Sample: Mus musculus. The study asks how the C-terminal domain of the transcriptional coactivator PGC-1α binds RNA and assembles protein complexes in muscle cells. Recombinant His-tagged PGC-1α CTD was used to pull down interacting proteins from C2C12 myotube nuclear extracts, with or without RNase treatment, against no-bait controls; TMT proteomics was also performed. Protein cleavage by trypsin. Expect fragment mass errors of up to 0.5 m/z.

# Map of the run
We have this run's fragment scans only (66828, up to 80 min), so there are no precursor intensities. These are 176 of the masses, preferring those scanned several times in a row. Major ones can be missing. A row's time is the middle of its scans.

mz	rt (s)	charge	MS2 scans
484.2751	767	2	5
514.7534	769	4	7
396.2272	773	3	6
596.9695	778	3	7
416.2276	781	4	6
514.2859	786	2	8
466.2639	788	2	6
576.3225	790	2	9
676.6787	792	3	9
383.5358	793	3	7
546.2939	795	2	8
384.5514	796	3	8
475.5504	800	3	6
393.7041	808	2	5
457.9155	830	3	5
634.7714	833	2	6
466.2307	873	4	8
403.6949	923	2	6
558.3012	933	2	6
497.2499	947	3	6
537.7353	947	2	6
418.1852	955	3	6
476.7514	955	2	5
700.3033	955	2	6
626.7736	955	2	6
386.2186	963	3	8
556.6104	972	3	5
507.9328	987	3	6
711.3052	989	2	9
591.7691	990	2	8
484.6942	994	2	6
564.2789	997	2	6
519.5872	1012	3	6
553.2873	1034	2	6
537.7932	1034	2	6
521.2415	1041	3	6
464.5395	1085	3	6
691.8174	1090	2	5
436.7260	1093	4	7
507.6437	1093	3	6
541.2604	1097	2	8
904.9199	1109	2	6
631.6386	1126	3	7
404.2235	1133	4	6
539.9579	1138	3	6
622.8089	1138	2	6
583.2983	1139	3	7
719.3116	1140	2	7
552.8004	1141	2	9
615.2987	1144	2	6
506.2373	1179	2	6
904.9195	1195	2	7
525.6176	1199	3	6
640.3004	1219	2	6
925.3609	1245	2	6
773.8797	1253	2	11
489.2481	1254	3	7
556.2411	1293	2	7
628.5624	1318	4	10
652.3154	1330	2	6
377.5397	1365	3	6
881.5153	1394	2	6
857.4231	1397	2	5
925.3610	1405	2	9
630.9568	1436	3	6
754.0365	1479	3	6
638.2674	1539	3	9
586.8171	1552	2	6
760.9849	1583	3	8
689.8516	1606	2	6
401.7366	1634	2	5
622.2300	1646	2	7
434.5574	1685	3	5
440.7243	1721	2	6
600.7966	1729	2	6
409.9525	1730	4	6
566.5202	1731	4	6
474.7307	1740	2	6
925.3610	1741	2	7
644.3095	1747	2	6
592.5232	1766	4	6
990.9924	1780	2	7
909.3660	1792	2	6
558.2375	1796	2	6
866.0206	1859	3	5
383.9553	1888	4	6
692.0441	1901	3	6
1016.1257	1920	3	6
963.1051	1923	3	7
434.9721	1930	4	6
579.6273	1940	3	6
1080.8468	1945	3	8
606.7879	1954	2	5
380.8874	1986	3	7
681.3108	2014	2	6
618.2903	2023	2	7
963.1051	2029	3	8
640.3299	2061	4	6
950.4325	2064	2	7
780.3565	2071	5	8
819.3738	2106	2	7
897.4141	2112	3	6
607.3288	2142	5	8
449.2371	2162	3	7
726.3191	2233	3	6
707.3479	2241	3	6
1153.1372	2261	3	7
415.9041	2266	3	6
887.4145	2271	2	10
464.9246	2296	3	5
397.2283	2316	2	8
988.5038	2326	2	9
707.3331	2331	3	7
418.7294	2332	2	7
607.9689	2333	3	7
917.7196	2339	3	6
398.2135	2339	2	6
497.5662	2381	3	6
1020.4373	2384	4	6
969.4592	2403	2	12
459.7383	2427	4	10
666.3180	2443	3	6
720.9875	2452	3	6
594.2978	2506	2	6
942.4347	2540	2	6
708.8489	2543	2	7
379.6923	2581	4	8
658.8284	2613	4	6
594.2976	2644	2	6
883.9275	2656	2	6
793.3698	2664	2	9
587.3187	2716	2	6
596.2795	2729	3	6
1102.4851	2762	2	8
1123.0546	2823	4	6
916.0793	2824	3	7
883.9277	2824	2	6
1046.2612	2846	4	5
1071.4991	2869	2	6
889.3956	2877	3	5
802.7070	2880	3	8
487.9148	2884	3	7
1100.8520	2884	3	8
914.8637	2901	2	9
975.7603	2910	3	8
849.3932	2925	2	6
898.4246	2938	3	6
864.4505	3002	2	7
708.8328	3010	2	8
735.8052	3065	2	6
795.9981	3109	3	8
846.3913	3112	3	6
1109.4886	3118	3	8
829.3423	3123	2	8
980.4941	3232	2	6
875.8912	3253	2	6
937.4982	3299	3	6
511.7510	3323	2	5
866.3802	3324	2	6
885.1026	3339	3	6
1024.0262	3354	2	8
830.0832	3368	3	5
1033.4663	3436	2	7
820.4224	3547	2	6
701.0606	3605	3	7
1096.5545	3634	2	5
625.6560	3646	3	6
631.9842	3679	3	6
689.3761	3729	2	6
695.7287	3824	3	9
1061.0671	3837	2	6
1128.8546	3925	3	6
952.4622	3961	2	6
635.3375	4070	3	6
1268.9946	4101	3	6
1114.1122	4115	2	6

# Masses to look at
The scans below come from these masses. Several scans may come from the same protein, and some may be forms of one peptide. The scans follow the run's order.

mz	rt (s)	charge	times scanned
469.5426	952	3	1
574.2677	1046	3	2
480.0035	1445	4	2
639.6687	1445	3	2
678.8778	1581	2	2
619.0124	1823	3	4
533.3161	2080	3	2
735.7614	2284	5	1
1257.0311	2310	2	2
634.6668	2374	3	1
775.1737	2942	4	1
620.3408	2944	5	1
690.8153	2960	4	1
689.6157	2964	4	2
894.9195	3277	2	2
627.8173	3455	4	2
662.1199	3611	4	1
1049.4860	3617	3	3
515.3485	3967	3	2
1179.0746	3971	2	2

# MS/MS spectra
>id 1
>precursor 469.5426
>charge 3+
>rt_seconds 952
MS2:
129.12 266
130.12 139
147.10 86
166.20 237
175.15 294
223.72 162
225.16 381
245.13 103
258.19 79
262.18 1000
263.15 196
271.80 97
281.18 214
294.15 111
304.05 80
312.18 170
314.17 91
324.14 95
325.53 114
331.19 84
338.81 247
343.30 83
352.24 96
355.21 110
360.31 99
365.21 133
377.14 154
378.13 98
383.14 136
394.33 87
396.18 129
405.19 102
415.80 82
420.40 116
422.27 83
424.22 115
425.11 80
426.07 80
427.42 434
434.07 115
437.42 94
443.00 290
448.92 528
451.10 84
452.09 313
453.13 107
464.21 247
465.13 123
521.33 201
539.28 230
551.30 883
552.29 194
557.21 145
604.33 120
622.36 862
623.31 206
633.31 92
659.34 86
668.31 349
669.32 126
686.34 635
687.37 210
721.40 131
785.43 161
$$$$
Annotated peaks:
y1	175.15
y2	262.18
y3	377.14
y4	464.21
y5	551.30
y6	622.36
y7	721.40
y8(2+)	426.07
b2	225.16
b3	312.18
b4	383.14
b6	557.21
b7	686.34
b8	785.43
y2-NH3	245.13
y6-H2O	604.33
b3-H2O	294.15
b4-H2O	365.21
b7-H2O	668.31
a4	355.21
b6-H2O or y11-H2O(2+)	539.28
y5 M+1	552.29
y6 M+1	623.31
b7-H2O M+1	669.32
b7 M+1	687.37
Proposed sequence: SHSASSEVASSDSR
Assignment confidence: 0.99

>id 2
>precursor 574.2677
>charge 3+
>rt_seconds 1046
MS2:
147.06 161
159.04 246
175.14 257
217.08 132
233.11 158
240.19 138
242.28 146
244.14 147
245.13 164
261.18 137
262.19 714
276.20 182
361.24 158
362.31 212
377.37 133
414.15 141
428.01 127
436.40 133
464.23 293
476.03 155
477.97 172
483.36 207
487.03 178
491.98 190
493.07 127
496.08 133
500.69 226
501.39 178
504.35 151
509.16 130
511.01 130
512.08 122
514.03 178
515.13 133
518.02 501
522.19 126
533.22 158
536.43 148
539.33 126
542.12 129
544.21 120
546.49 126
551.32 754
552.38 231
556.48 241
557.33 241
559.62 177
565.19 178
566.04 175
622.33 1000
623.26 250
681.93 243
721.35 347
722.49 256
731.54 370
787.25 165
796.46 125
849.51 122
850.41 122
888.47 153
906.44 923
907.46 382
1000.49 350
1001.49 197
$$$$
Against scan 1, the neutral mass is about 314.18 Da heavier. The peaks in common include scan 1's y1, y2, y4, y5, y6 and y7. Moved by the same mass: that scan's b2 to 539.33 (b4 here), b7 to 1000.49 (b9 here).
Annotated peaks:
y1	175.14
y2	262.19
y4	464.23
y5	551.32
y5(2+)	276.20
y6	622.33
y7	721.35
b4	539.33
b8(2+)	436.40
b9	1000.49
b9(2+)	500.69
y2-H2O	244.14
y2-NH3	245.13
y5-H2O	533.22
y5 M+1	552.38
y6 M+1	623.26
b9 M+1	1001.49
Proposed sequence: WKSHSASSEVASSDSR
Assignment confidence: 0.99

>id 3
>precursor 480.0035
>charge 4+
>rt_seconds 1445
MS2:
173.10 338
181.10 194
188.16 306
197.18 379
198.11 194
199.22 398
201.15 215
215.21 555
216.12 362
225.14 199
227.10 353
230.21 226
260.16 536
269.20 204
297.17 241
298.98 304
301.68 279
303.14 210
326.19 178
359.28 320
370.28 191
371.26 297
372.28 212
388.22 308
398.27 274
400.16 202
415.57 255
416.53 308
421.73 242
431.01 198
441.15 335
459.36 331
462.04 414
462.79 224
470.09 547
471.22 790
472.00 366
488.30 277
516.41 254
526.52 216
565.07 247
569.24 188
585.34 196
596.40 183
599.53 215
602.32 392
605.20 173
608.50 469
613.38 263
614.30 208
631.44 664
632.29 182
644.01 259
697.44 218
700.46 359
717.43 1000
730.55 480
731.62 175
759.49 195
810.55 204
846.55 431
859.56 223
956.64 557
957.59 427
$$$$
Annotated peaks:
y2	260.16
y3	388.22
y4	516.41
y6	730.55
y7	859.56
y8	956.64
y10(2+)	565.07
y11(2+)	608.50
b9	846.55
y3-H2O	370.28
b3-H2O	297.17
b4-H2O	398.27
a2	188.16
b6-H2O or y5-H2O	613.38
y5 or b6	631.44
y12(2+) or b13(2+)	644.01
y6 M+1	731.62
y8 M+1	957.59
Proposed sequence: NTVTQSASGDPEVDKKIK
Assignment confidence: 0.99

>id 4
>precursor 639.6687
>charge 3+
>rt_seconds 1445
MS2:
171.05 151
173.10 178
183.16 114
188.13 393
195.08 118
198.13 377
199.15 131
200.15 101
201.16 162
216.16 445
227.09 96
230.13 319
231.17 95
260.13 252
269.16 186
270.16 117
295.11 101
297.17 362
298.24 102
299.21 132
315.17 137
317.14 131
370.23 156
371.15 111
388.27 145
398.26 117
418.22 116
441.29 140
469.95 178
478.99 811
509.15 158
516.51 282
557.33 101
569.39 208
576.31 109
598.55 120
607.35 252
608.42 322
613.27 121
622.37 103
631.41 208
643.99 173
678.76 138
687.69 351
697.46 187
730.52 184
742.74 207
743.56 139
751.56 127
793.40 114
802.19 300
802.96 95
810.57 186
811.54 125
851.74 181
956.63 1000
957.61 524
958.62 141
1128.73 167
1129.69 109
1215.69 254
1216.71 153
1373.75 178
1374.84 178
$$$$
The same neutral mass as scan 3, at another charge and at about the same time. Shared peaks include that scan's y2, y4, y6, y8 and y11(2+).
Annotated peaks:
y2	260.13
y4	516.51
y5	631.41
y6	730.52
y8	956.63
y8(2+)	478.99
y10	1128.73
y11	1215.69
y11(2+)	608.42
y13	1373.75
y13(2+)	687.69
y14(2+)	751.56
y15(2+)	802.19
y16(2+)	851.74
b2	216.16
b3	315.17
b2-H2O	198.13
b3-H2O	297.17
b4-H2O	398.26
a2	188.13
y3 or a4	388.27
y12(2+) or b13(2+)	643.99
y8 M+1	957.61
y10 M+1	1129.69
y11 M+1	1216.71
y13 M+1	1374.84
Proposed sequence: NTVTQSASGDPEVDKKIK
Assignment confidence: 0.99

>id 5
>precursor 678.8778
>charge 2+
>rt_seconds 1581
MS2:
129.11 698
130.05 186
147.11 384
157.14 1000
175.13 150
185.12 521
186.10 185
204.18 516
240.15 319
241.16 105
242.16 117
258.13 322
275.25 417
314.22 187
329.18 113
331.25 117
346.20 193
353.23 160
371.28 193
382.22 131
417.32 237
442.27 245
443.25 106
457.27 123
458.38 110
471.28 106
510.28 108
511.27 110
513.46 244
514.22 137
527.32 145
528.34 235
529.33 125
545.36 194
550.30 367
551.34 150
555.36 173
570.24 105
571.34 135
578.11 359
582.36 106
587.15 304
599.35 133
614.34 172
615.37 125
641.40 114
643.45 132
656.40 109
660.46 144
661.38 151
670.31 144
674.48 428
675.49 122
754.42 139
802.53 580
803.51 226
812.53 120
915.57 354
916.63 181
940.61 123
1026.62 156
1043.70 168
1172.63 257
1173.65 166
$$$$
Annotated peaks:
y1	147.11
y2	204.18
y3	275.25
y4	346.20
y5	417.32
y6	545.36
y7	674.48
y8	802.53
y9	915.57
y10	1043.70
y11	1172.63
y11(2+)	587.15
y12(2+)	643.45
b2	185.12
b3	314.22
b4	442.27
b5	555.36
b7	812.53
b8	940.61
y1-H2O	129.11
y4-NH3	329.18
y6-NH3	528.34
y7-H2O	656.40
y10-NH3	1026.62
a2	157.14
a5	527.32
y7 M+1	675.49
y8 M+1	803.51
y9 M+1	916.63
y11 M+1	1173.65
Proposed sequence: AIEQLKEQAAAGK
Assignment confidence: 0.99

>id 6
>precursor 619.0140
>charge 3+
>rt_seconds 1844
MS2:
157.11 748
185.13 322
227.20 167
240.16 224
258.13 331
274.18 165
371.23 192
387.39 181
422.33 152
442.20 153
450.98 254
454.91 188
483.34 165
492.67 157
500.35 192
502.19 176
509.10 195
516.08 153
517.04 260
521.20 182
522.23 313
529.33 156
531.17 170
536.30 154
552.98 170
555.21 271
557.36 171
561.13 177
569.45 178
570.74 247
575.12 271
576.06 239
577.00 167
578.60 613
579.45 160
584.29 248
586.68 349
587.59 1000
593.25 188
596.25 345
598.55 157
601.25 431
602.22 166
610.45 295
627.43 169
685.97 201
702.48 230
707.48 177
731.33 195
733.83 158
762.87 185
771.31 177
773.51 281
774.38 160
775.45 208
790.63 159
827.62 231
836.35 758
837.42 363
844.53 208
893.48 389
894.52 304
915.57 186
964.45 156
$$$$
Compared with scan 5, this peptide measures about 498.28 Da heavier. The peaks in common include that scan's b2, b4 and b5. Moved by the same mass, divided by the ion's charge: that scan's y2 to 702.48 (y6 here), y3 to 773.51 (y7 here), y4 to 844.53 (y8 here), y5 to 915.57 (y9 here), y11(2+) to 836.35 (y15(2+) here).
Annotated peaks:
y6	702.48
y7	773.51
y7(2+)	387.39
y8	844.53
y9	915.57
y10(2+)	522.23
y11(2+)	586.68
y13(2+)	707.48
y14(2+)	771.31
y15(2+)	836.35
b2	185.13
b4	442.20
b5	555.21
b14(2+)	733.83
b15(2+)	790.63
y3-H2O	371.23
a2	157.11
y7 M+1	774.38
Proposed sequence: AIEQLKEQAAAGKQLEK
Assignment confidence: 0.99

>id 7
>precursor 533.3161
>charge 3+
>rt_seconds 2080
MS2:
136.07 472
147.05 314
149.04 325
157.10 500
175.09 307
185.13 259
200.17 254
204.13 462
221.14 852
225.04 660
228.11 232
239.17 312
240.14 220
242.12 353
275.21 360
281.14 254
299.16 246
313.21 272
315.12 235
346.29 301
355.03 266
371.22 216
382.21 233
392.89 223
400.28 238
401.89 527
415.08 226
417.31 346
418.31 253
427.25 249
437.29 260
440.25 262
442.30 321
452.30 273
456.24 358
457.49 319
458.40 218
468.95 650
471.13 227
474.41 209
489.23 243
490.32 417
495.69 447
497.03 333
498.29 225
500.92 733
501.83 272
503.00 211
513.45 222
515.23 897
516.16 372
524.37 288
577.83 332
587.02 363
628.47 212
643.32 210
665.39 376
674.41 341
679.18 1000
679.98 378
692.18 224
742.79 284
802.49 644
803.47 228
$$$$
Against scan 5, the neutral mass is about 241.19 Da heavier. The peaks in common include that scan's y2, y3, y4, y5, y7, y8, y11(2+) and y12(2+).
Annotated peaks:
y1	147.05
y2	204.13
y3	275.21
y4	346.29
y5	417.31
y7	674.41
y8	802.49
y8(2+)	401.89
y11(2+)	587.02
y12(2+)	643.32
y13(2+)	679.18
b3	313.21
b12(3+)	442.30
y5-NH3	400.28
y8-H2O(2+)	392.89
y10-H2O(2+)	513.45
b6-H2O	665.39
y8 M+1	803.47
Proposed sequence: LKAIEQLKEQAAAGK
Assignment confidence: 0.99

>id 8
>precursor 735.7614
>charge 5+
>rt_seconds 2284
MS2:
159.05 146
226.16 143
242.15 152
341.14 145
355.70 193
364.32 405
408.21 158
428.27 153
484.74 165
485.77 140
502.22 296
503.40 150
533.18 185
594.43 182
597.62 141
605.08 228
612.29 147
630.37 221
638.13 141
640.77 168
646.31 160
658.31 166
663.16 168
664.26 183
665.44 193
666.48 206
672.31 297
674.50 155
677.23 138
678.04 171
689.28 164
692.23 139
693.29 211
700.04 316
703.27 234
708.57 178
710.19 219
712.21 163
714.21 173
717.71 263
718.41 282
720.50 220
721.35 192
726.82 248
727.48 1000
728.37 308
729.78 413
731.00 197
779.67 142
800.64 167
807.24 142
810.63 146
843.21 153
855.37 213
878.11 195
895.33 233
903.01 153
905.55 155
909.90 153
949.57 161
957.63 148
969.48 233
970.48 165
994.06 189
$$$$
Annotated peaks:
y4	502.22
y5	630.37
y6	727.48
y6(2+)	364.32
b2	159.05
b13(2+)	665.44
b22(3+)	729.78
y5-H2O	612.29
b4-H2O	341.14
y7 or b9	855.37
y6 M+1	728.37
Proposed sequence: SATVSPQPSHHSLSAGPDLTESEKNYVQPQAQQR
Assignment confidence: 0.90

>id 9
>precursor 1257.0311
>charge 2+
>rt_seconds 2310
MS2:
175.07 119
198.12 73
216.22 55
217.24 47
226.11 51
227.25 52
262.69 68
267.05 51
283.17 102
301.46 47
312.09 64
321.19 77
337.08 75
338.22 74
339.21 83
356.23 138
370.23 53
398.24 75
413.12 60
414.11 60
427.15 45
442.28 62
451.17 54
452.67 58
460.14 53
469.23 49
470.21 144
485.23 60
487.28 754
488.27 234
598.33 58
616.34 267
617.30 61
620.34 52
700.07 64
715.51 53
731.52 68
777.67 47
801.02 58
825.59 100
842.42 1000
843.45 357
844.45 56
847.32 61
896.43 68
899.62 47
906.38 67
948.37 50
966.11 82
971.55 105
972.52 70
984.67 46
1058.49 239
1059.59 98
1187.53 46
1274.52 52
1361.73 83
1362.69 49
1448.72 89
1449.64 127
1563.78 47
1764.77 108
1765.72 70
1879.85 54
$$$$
Annotated peaks:
y1	175.07
y7	842.42
y8	971.55
y9	1058.49
y10	1187.53
y11	1274.52
y12	1361.73
y13	1448.72
y14	1563.78
y17	1764.77
b3	216.22
y5-H2O	598.33
b3-H2O	198.12
b5-H2O	398.24
y4-NH3 or b6-NH3	470.21
y4 or b6	487.28
y5 or b7-H2O	616.34
y7 M+1	843.45
y8 M+1	972.52
y9 M+1	1059.59
y12 M+1	1362.69
y17 M+1	1765.72
Proposed sequence: GGTISAFDGGSDSSSESEPEEPQSR
Assignment confidence: 0.99

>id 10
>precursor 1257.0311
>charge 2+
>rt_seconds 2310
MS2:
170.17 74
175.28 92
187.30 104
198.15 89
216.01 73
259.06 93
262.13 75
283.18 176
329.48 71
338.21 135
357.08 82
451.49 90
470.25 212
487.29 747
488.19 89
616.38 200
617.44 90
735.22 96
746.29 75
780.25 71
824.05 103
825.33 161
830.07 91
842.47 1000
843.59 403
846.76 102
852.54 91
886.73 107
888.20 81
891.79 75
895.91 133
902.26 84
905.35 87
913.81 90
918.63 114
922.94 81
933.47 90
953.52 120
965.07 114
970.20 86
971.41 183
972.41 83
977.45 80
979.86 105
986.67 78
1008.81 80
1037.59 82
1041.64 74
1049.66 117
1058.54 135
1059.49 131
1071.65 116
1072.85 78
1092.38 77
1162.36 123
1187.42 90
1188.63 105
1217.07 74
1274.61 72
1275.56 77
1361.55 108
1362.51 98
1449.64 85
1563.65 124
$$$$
Same precursor as scan 9 and at about the same time. The peaks in common include that scan's y1, y7, y8, y9, y10, y11, y12 and y14.
Annotated peaks:
y1	175.28
y2	262.13
y7	842.47
y8	971.41
y9	1058.54
y10	1187.42
y11	1274.61
y12	1361.55
y14	1563.65
y20(2+)	1049.66
b3	216.01
y8-H2O	953.52
b3-H2O	198.15
b11-NH3	933.47
y4-NH3 or b6-NH3	470.25
y4 or b6	487.29
y5 or b7-H2O	616.38
y7 M+1	843.59
y8 M+1	972.41
y12 M+1	1362.51
Proposed sequence: GGTISAFDGGSDSSSESEPEEPQSR
Assignment confidence: 0.99

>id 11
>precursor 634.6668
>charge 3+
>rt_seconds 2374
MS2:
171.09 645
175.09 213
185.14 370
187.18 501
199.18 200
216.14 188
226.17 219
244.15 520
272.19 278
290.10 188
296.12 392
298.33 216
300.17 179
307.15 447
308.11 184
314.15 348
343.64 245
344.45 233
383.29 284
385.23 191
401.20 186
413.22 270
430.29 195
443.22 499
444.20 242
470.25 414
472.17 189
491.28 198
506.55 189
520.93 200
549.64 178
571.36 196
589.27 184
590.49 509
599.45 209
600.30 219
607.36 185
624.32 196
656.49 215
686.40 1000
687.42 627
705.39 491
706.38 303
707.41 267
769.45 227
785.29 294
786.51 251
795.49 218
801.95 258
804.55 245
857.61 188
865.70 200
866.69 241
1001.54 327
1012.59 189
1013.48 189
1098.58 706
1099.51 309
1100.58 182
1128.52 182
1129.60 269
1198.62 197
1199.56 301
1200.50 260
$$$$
Annotated peaks:
y2	244.15
y5	589.27
y6	686.40
y6(2+)	343.64
y7	785.29
y9	1001.54
y10	1098.58
y11(2+)	599.45
b6	705.39
b7	804.55
y2-H2O	226.17
b11-H2O	1198.62
a2	187.18
y10 M+1	1099.51
Proposed sequence: TIKYQAVPSEVPSEEPK
Assignment confidence: 0.99

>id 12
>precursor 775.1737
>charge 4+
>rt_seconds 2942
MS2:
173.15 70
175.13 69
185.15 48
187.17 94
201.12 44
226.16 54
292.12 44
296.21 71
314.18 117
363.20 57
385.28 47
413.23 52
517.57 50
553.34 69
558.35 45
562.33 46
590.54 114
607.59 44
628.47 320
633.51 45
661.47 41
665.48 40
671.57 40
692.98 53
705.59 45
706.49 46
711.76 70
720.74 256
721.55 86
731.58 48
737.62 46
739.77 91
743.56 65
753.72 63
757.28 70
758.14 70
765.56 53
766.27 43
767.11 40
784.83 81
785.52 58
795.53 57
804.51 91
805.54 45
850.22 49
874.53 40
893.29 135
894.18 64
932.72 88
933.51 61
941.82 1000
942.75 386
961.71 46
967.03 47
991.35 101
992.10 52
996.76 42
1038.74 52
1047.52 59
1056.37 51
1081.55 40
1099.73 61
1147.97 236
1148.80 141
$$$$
Compared with scan 11, the neutral mass is about 1195.69 Da heavier. The peaks in common include scan 11's b6 and b7. Moved by the same mass, divided by the ion's charge: that scan's y6(2+) to 941.82 (y17(2+) here).
Annotated peaks:
y1	175.13
y5	553.34
y13(2+)	720.74
y14(2+)	784.83
y16(2+)	893.29
y17(2+)	941.82
y17(3+)	628.47
y18(2+)	991.35
y21(2+)	1147.97
b6	705.59
b7	804.51
y17-H2O(2+)	932.72
a2	187.17
b7 M+1	805.54
Proposed sequence: TIKYQAVPSEVPSEEPKVATAYRPPALR
Assignment confidence: 0.90

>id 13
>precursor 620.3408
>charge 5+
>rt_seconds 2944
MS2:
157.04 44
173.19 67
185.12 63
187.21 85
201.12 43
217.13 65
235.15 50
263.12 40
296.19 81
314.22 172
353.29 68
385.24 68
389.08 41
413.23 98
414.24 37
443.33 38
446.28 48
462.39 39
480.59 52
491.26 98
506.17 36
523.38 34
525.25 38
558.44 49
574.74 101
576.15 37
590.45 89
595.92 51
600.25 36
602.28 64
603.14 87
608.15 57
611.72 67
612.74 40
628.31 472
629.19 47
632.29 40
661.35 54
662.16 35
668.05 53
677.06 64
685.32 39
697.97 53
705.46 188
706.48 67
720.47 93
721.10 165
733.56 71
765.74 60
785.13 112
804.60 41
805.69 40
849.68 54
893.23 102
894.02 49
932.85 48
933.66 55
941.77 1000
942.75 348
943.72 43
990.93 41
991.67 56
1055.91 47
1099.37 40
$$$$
Same neutral mass as scan 12, in a different charge state and at about the same time. The peaks in common include that scan's b6, b7, y13(2+), y14(2+), y16(2+), y17(2+) and y17(3+).
Annotated peaks:
y13(2+)	720.47
y14(2+)	785.13
y15(2+)	849.68
y16(2+)	893.23
y17(2+)	941.77
y17(3+)	628.31
b4	506.17
b6	705.46
b7	804.60
a2	187.21
b6 M+1	706.48
Proposed sequence: TIKYQAVPSEVPSEEPKVATAYRPPALR
Assignment confidence: 0.99

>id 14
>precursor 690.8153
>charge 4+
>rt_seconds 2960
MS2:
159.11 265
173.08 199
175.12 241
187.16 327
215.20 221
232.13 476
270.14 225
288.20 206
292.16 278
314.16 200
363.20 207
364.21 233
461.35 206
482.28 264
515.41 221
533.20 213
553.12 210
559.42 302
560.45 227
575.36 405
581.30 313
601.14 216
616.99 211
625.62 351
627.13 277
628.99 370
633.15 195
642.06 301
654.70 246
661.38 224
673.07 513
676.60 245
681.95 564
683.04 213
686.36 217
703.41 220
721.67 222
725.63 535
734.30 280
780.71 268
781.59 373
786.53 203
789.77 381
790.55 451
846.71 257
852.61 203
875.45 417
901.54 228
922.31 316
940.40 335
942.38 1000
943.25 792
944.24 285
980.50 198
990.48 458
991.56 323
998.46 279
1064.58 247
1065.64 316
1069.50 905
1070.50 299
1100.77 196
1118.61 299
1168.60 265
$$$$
Annotated peaks:
y1	175.12
y2	232.13
y4	461.35
y5	575.36
y5(2+)	288.20
y6	703.41
y8	875.45
y9	990.48
y10	1118.61
y11(2+)	625.62
y12(2+)	681.95
y13(2+)	725.63
y14(2+)	789.77
y15(2+)	846.71
b2	159.11
b5	482.28
b6	581.30
b9	940.40
b10	1069.50
y2-NH3	215.20
y9 M+1	991.56
b10 M+1	1070.50
Proposed sequence: ASGEHVTEEEIESLMKDGDKNNDGR
Assignment confidence: 0.99

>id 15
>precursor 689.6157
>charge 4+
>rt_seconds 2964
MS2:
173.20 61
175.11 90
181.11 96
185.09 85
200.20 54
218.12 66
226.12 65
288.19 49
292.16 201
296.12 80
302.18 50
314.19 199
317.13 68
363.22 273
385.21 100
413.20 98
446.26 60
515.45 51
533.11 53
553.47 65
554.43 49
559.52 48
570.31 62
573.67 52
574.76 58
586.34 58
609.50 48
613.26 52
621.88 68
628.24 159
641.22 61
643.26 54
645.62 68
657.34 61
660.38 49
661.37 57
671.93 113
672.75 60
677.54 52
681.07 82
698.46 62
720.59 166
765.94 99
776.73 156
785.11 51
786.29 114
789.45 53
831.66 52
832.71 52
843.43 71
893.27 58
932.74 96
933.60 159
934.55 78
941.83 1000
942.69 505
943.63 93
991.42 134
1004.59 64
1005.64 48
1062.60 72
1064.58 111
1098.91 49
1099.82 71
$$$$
Compared with scan 12, the neutral mass is about 342.23 Da lighter. Shared peaks include that scan's y1, y5, y13(2+), y14(2+), y16(2+), y17(2+) and y18(2+). Shifted by that mass: that scan's b6 to 363.22 (b3 here).
Annotated peaks:
y1	175.11
y2	288.19
y5	553.47
y12(2+)	671.93
y13(2+)	720.59
y14(2+)	785.11
y16(2+)	893.27
y17(2+)	941.83
y18(2+)	991.42
b2	292.16
b3	363.22
b5	559.52
y17-H2O(2+)	932.74
b18-H2O(2+)	933.60
y17(3+) or b6-H2O	628.24
Proposed sequence: YQAVPSEVPSEEPKVATAYRPPALR
Assignment confidence: 0.99

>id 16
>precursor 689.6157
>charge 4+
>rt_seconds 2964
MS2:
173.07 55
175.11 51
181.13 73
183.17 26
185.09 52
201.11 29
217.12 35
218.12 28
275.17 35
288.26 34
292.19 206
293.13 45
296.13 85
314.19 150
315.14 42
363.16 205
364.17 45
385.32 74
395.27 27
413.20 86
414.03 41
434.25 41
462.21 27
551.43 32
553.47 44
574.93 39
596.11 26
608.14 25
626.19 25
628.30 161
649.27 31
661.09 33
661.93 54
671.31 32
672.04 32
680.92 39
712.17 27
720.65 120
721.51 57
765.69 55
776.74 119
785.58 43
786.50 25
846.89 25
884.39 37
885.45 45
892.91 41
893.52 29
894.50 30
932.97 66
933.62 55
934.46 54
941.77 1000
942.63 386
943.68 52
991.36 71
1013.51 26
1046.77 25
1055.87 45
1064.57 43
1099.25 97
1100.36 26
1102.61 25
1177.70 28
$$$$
The same precursor as scan 15 and at about the same time. Recurring here: that scan's b2, b3, y1, y2, y5, y12(2+), y13(2+) and y17(2+).
Annotated peaks:
y1	175.11
y2	288.26
y5	553.47
y12(2+)	672.04
y13(2+)	720.65
y17(2+)	941.77
y20(2+)	1099.25
b2	292.19
b3	363.16
b4	462.21
b2-NH3	275.17
b6-H2O or y17(3+)	628.30
b3 M+1	364.17
Proposed sequence: YQAVPSEVPSEEPKVATAYRPPALR
Assignment confidence: 0.99

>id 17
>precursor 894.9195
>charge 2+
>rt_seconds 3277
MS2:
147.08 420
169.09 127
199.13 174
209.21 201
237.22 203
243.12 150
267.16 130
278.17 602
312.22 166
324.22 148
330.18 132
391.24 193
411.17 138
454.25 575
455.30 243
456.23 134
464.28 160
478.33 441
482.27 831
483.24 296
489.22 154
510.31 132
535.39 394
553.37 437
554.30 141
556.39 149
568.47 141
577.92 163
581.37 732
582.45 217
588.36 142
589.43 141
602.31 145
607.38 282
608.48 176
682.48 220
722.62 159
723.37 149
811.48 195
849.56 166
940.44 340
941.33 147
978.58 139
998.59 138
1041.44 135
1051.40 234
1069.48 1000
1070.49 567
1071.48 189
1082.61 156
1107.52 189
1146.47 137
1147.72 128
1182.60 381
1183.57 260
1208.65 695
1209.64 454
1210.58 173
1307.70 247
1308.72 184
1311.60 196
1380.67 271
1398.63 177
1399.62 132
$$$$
Against scan 14, this peptide measures about 971.41 Da lighter. The peaks in common include scan 14's b5, b6, b9 and b10. Shifted by that mass: scan 14's y10 to 147.08 (y1 here).
Annotated peaks:
y1	147.08
y2	278.17
y3	391.24
y4	478.33
y5	607.38
y7	849.56
y8	978.58
y9	1107.52
y10	1208.65
y11	1307.70
b5	482.27
b6	581.37
b7	682.48
b8	811.48
b9	940.44
b10	1069.48
b10(2+)	535.39
b11	1182.60
b12	1311.60
b13	1398.63
b5-H2O	464.28
b10-H2O	1051.40
b13-H2O	1380.67
a5	454.25
a6	553.37
b5 M+1	483.24
b6 M+1	582.45
b9 M+1	941.33
b10 M+1	1070.49
b11 M+1	1183.57
y10 M+1	1209.64
y11 M+1	1308.72
b13 M+1	1399.62
Proposed sequence: ASGEHVTEEEIESLMK
Assignment confidence: 0.99

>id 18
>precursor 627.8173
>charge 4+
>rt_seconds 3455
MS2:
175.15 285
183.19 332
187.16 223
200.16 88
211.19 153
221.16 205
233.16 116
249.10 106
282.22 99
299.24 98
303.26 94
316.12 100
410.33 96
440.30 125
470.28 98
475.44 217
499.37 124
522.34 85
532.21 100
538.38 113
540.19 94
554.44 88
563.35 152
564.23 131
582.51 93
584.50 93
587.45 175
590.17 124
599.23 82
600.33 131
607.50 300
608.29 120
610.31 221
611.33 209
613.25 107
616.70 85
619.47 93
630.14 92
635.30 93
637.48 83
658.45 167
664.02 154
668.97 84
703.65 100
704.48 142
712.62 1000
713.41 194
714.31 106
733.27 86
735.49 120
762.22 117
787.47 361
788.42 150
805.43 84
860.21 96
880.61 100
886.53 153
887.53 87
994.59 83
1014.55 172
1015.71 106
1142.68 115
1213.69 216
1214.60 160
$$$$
Annotated peaks:
y1	175.15
y2	303.26
y3	440.30
y4	587.45
y5	658.45
y6	787.47
y7	886.53
y8	1014.55
y9	1142.68
y10	1213.69
y10(2+)	607.50
y11(2+)	664.02
y12(2+)	712.62
y13(2+)	762.22
b2	249.10
b6	635.30
a2	221.16
y6 M+1	788.42
y7 M+1	887.53
y8 M+1	1015.71
y10 M+1	1214.60
Proposed sequence: TFDEAASTYVPIAQQVEAFHKR
Assignment confidence: 0.99

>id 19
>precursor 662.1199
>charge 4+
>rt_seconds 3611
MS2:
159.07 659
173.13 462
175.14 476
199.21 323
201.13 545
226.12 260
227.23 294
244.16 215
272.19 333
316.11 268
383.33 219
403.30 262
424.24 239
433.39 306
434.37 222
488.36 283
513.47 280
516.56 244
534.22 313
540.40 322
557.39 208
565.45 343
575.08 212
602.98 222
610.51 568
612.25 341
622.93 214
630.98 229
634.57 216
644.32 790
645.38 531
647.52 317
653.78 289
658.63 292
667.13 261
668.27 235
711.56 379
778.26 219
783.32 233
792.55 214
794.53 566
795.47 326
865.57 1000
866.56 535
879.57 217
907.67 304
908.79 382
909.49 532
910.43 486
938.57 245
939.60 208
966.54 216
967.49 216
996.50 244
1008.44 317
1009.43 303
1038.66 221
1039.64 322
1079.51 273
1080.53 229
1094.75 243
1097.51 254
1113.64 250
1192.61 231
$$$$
Annotated peaks:
y1	175.14
y4	513.47
y5	610.51
y8	865.57
y8(2+)	433.39
y9	966.54
y11	1094.75
b8	794.53
b9	907.67
b10	1038.66
y12-H2O(2+)	602.98
y13-H2O(2+)	667.13
a9	879.57
y6 or y14(2+)	711.56
immonium W	159.07
b8 M+1	795.47
y8 M+1	866.56
Proposed sequence: SPKPLLTGLMWAQQGATPGTPPKLR
Assignment confidence: 0.99

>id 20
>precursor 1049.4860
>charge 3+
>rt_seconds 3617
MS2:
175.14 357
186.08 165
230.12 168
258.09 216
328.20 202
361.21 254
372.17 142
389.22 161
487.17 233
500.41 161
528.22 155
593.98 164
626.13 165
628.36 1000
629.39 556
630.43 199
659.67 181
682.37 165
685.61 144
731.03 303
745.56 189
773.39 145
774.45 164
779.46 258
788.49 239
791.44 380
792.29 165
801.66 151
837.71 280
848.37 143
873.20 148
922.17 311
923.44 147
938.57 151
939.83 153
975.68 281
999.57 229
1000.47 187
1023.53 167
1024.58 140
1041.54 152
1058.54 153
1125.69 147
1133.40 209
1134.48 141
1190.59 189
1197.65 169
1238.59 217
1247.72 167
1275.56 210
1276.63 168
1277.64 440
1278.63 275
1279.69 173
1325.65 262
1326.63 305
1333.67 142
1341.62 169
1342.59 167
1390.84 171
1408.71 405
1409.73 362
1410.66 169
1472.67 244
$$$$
Annotated peaks: none made
Proposed sequence: no reliable match

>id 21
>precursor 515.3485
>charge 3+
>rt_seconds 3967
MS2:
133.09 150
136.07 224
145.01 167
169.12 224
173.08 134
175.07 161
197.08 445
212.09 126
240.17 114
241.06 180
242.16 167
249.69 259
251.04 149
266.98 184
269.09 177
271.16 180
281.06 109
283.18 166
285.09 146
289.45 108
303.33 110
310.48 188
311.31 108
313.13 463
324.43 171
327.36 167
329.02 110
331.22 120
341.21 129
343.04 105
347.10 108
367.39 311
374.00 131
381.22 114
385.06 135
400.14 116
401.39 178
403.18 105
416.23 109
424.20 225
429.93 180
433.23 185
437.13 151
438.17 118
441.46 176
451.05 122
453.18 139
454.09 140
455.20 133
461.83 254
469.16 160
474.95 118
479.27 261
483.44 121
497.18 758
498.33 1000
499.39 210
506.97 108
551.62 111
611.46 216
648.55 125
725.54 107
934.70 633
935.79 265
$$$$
Annotated peaks:
y1	175.07
y3	401.39
y4	498.33
y5	611.46
y8	934.70
b2	173.08
y4 M+1	499.39
y8 M+1	935.79
Proposed sequence: ATPVIKPIILPLLR
Assignment confidence: 0.99

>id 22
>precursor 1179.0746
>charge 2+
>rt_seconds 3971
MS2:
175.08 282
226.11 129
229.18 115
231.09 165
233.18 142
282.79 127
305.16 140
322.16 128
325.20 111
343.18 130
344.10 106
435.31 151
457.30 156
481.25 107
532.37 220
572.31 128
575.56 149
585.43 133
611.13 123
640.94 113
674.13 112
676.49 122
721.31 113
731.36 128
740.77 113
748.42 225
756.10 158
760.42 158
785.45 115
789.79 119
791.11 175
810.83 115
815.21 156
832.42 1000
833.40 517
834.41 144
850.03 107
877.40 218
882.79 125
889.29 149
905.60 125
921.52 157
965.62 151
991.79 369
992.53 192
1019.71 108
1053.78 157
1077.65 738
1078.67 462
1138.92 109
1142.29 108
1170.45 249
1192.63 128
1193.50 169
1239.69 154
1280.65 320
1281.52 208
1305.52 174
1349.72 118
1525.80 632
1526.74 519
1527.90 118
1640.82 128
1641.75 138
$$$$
Annotated peaks:
y1	175.08
y2	322.16
y3	435.31
y6	748.42
y7	877.40
y9	1077.65
y10	1192.63
y11	1305.52
y13	1525.80
y14	1640.82
y17(2+)	991.79
b4	532.37
b7	832.42
b8	889.29
b11	1280.65
b11(2+)	640.94
b12(2+)	676.49
y2-NH3	305.16
y6-NH3	731.36
b7-NH3	815.21
a2	233.18
b7 M+1	833.40
y9 M+1	1078.67
b11 M+1	1281.52
y13 M+1	1526.74
y14 M+1	1641.75
Proposed sequence: IFDRNADGYIDAEELAEIFR
Assignment confidence: 0.99

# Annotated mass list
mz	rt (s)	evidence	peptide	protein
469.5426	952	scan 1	SHSASSEVASSDSR	Luzp1
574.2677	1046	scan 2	WKSHSASSEVASSDSR	Luzp1
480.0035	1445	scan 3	NTVTQSASGDPEVDKKIK	Eif2a
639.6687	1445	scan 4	NTVTQSASGDPEVDKKIK	Eif2a
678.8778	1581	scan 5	AIEQLKEQAAAGK	Eif2a
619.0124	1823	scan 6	AIEQLKEQAAAGKQLEK	Eif2a
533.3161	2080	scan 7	LKAIEQLKEQAAAGK	Eif2a
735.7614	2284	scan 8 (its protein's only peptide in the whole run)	SATVSPQPSHHSLSAGPDLTESEKNYVQPQAQQR	Sorbs1 (rests on one peptide)
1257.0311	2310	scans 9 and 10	GGTISAFDGGSDSSSESEPEEPQSR	Max
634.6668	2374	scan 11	TIKYQAVPSEVPSEEPK	Eif2a
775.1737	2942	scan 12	TIKYQAVPSEVPSEEPKVATAYRPPALR	Eif2a
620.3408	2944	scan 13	TIKYQAVPSEVPSEEPKVATAYRPPALR	Eif2a
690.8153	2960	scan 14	ASGEHVTEEEIESLMKDGDKNNDGR	Tnnc2
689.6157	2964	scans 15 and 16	YQAVPSEVPSEEPKVATAYRPPALR	Eif2a
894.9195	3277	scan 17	ASGEHVTEEEIESLMK	Tnnc2
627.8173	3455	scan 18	TFDEAASTYVPIAQQVEAFHKR	Tpx2
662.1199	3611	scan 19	SPKPLLTGLMWAQQGATPGTPPKLR	Mogs
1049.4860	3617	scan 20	no label	-
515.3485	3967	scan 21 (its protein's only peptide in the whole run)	ATPVIKPIILPLLR	CEFIP (rests on one peptide)
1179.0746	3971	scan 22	IFDRNADGYIDAEELAEIFR	Tnnc2

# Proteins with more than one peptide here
- Scans 1 and 2: 2 peptides of Leucine zipper protein 1 (Luzp1, B7ZW89). These scans cover residues 945-960 of its 1110 residues.
- Scans 3, 4, 5, 6, 7, 11, 12, 13, 15 and 16: 7 peptides of Eukaryotic translation initiation factor 2A (Eif2a, Q8BJW6). These scans cover residues 425-452, 517-534 and 540-558 of its 581 residues.
- Scans 14, 17 and 22: 3 peptides of Troponin C, skeletal muscle (Tnnc2, P20801). These scans cover residues 102-146 of its 160 residues.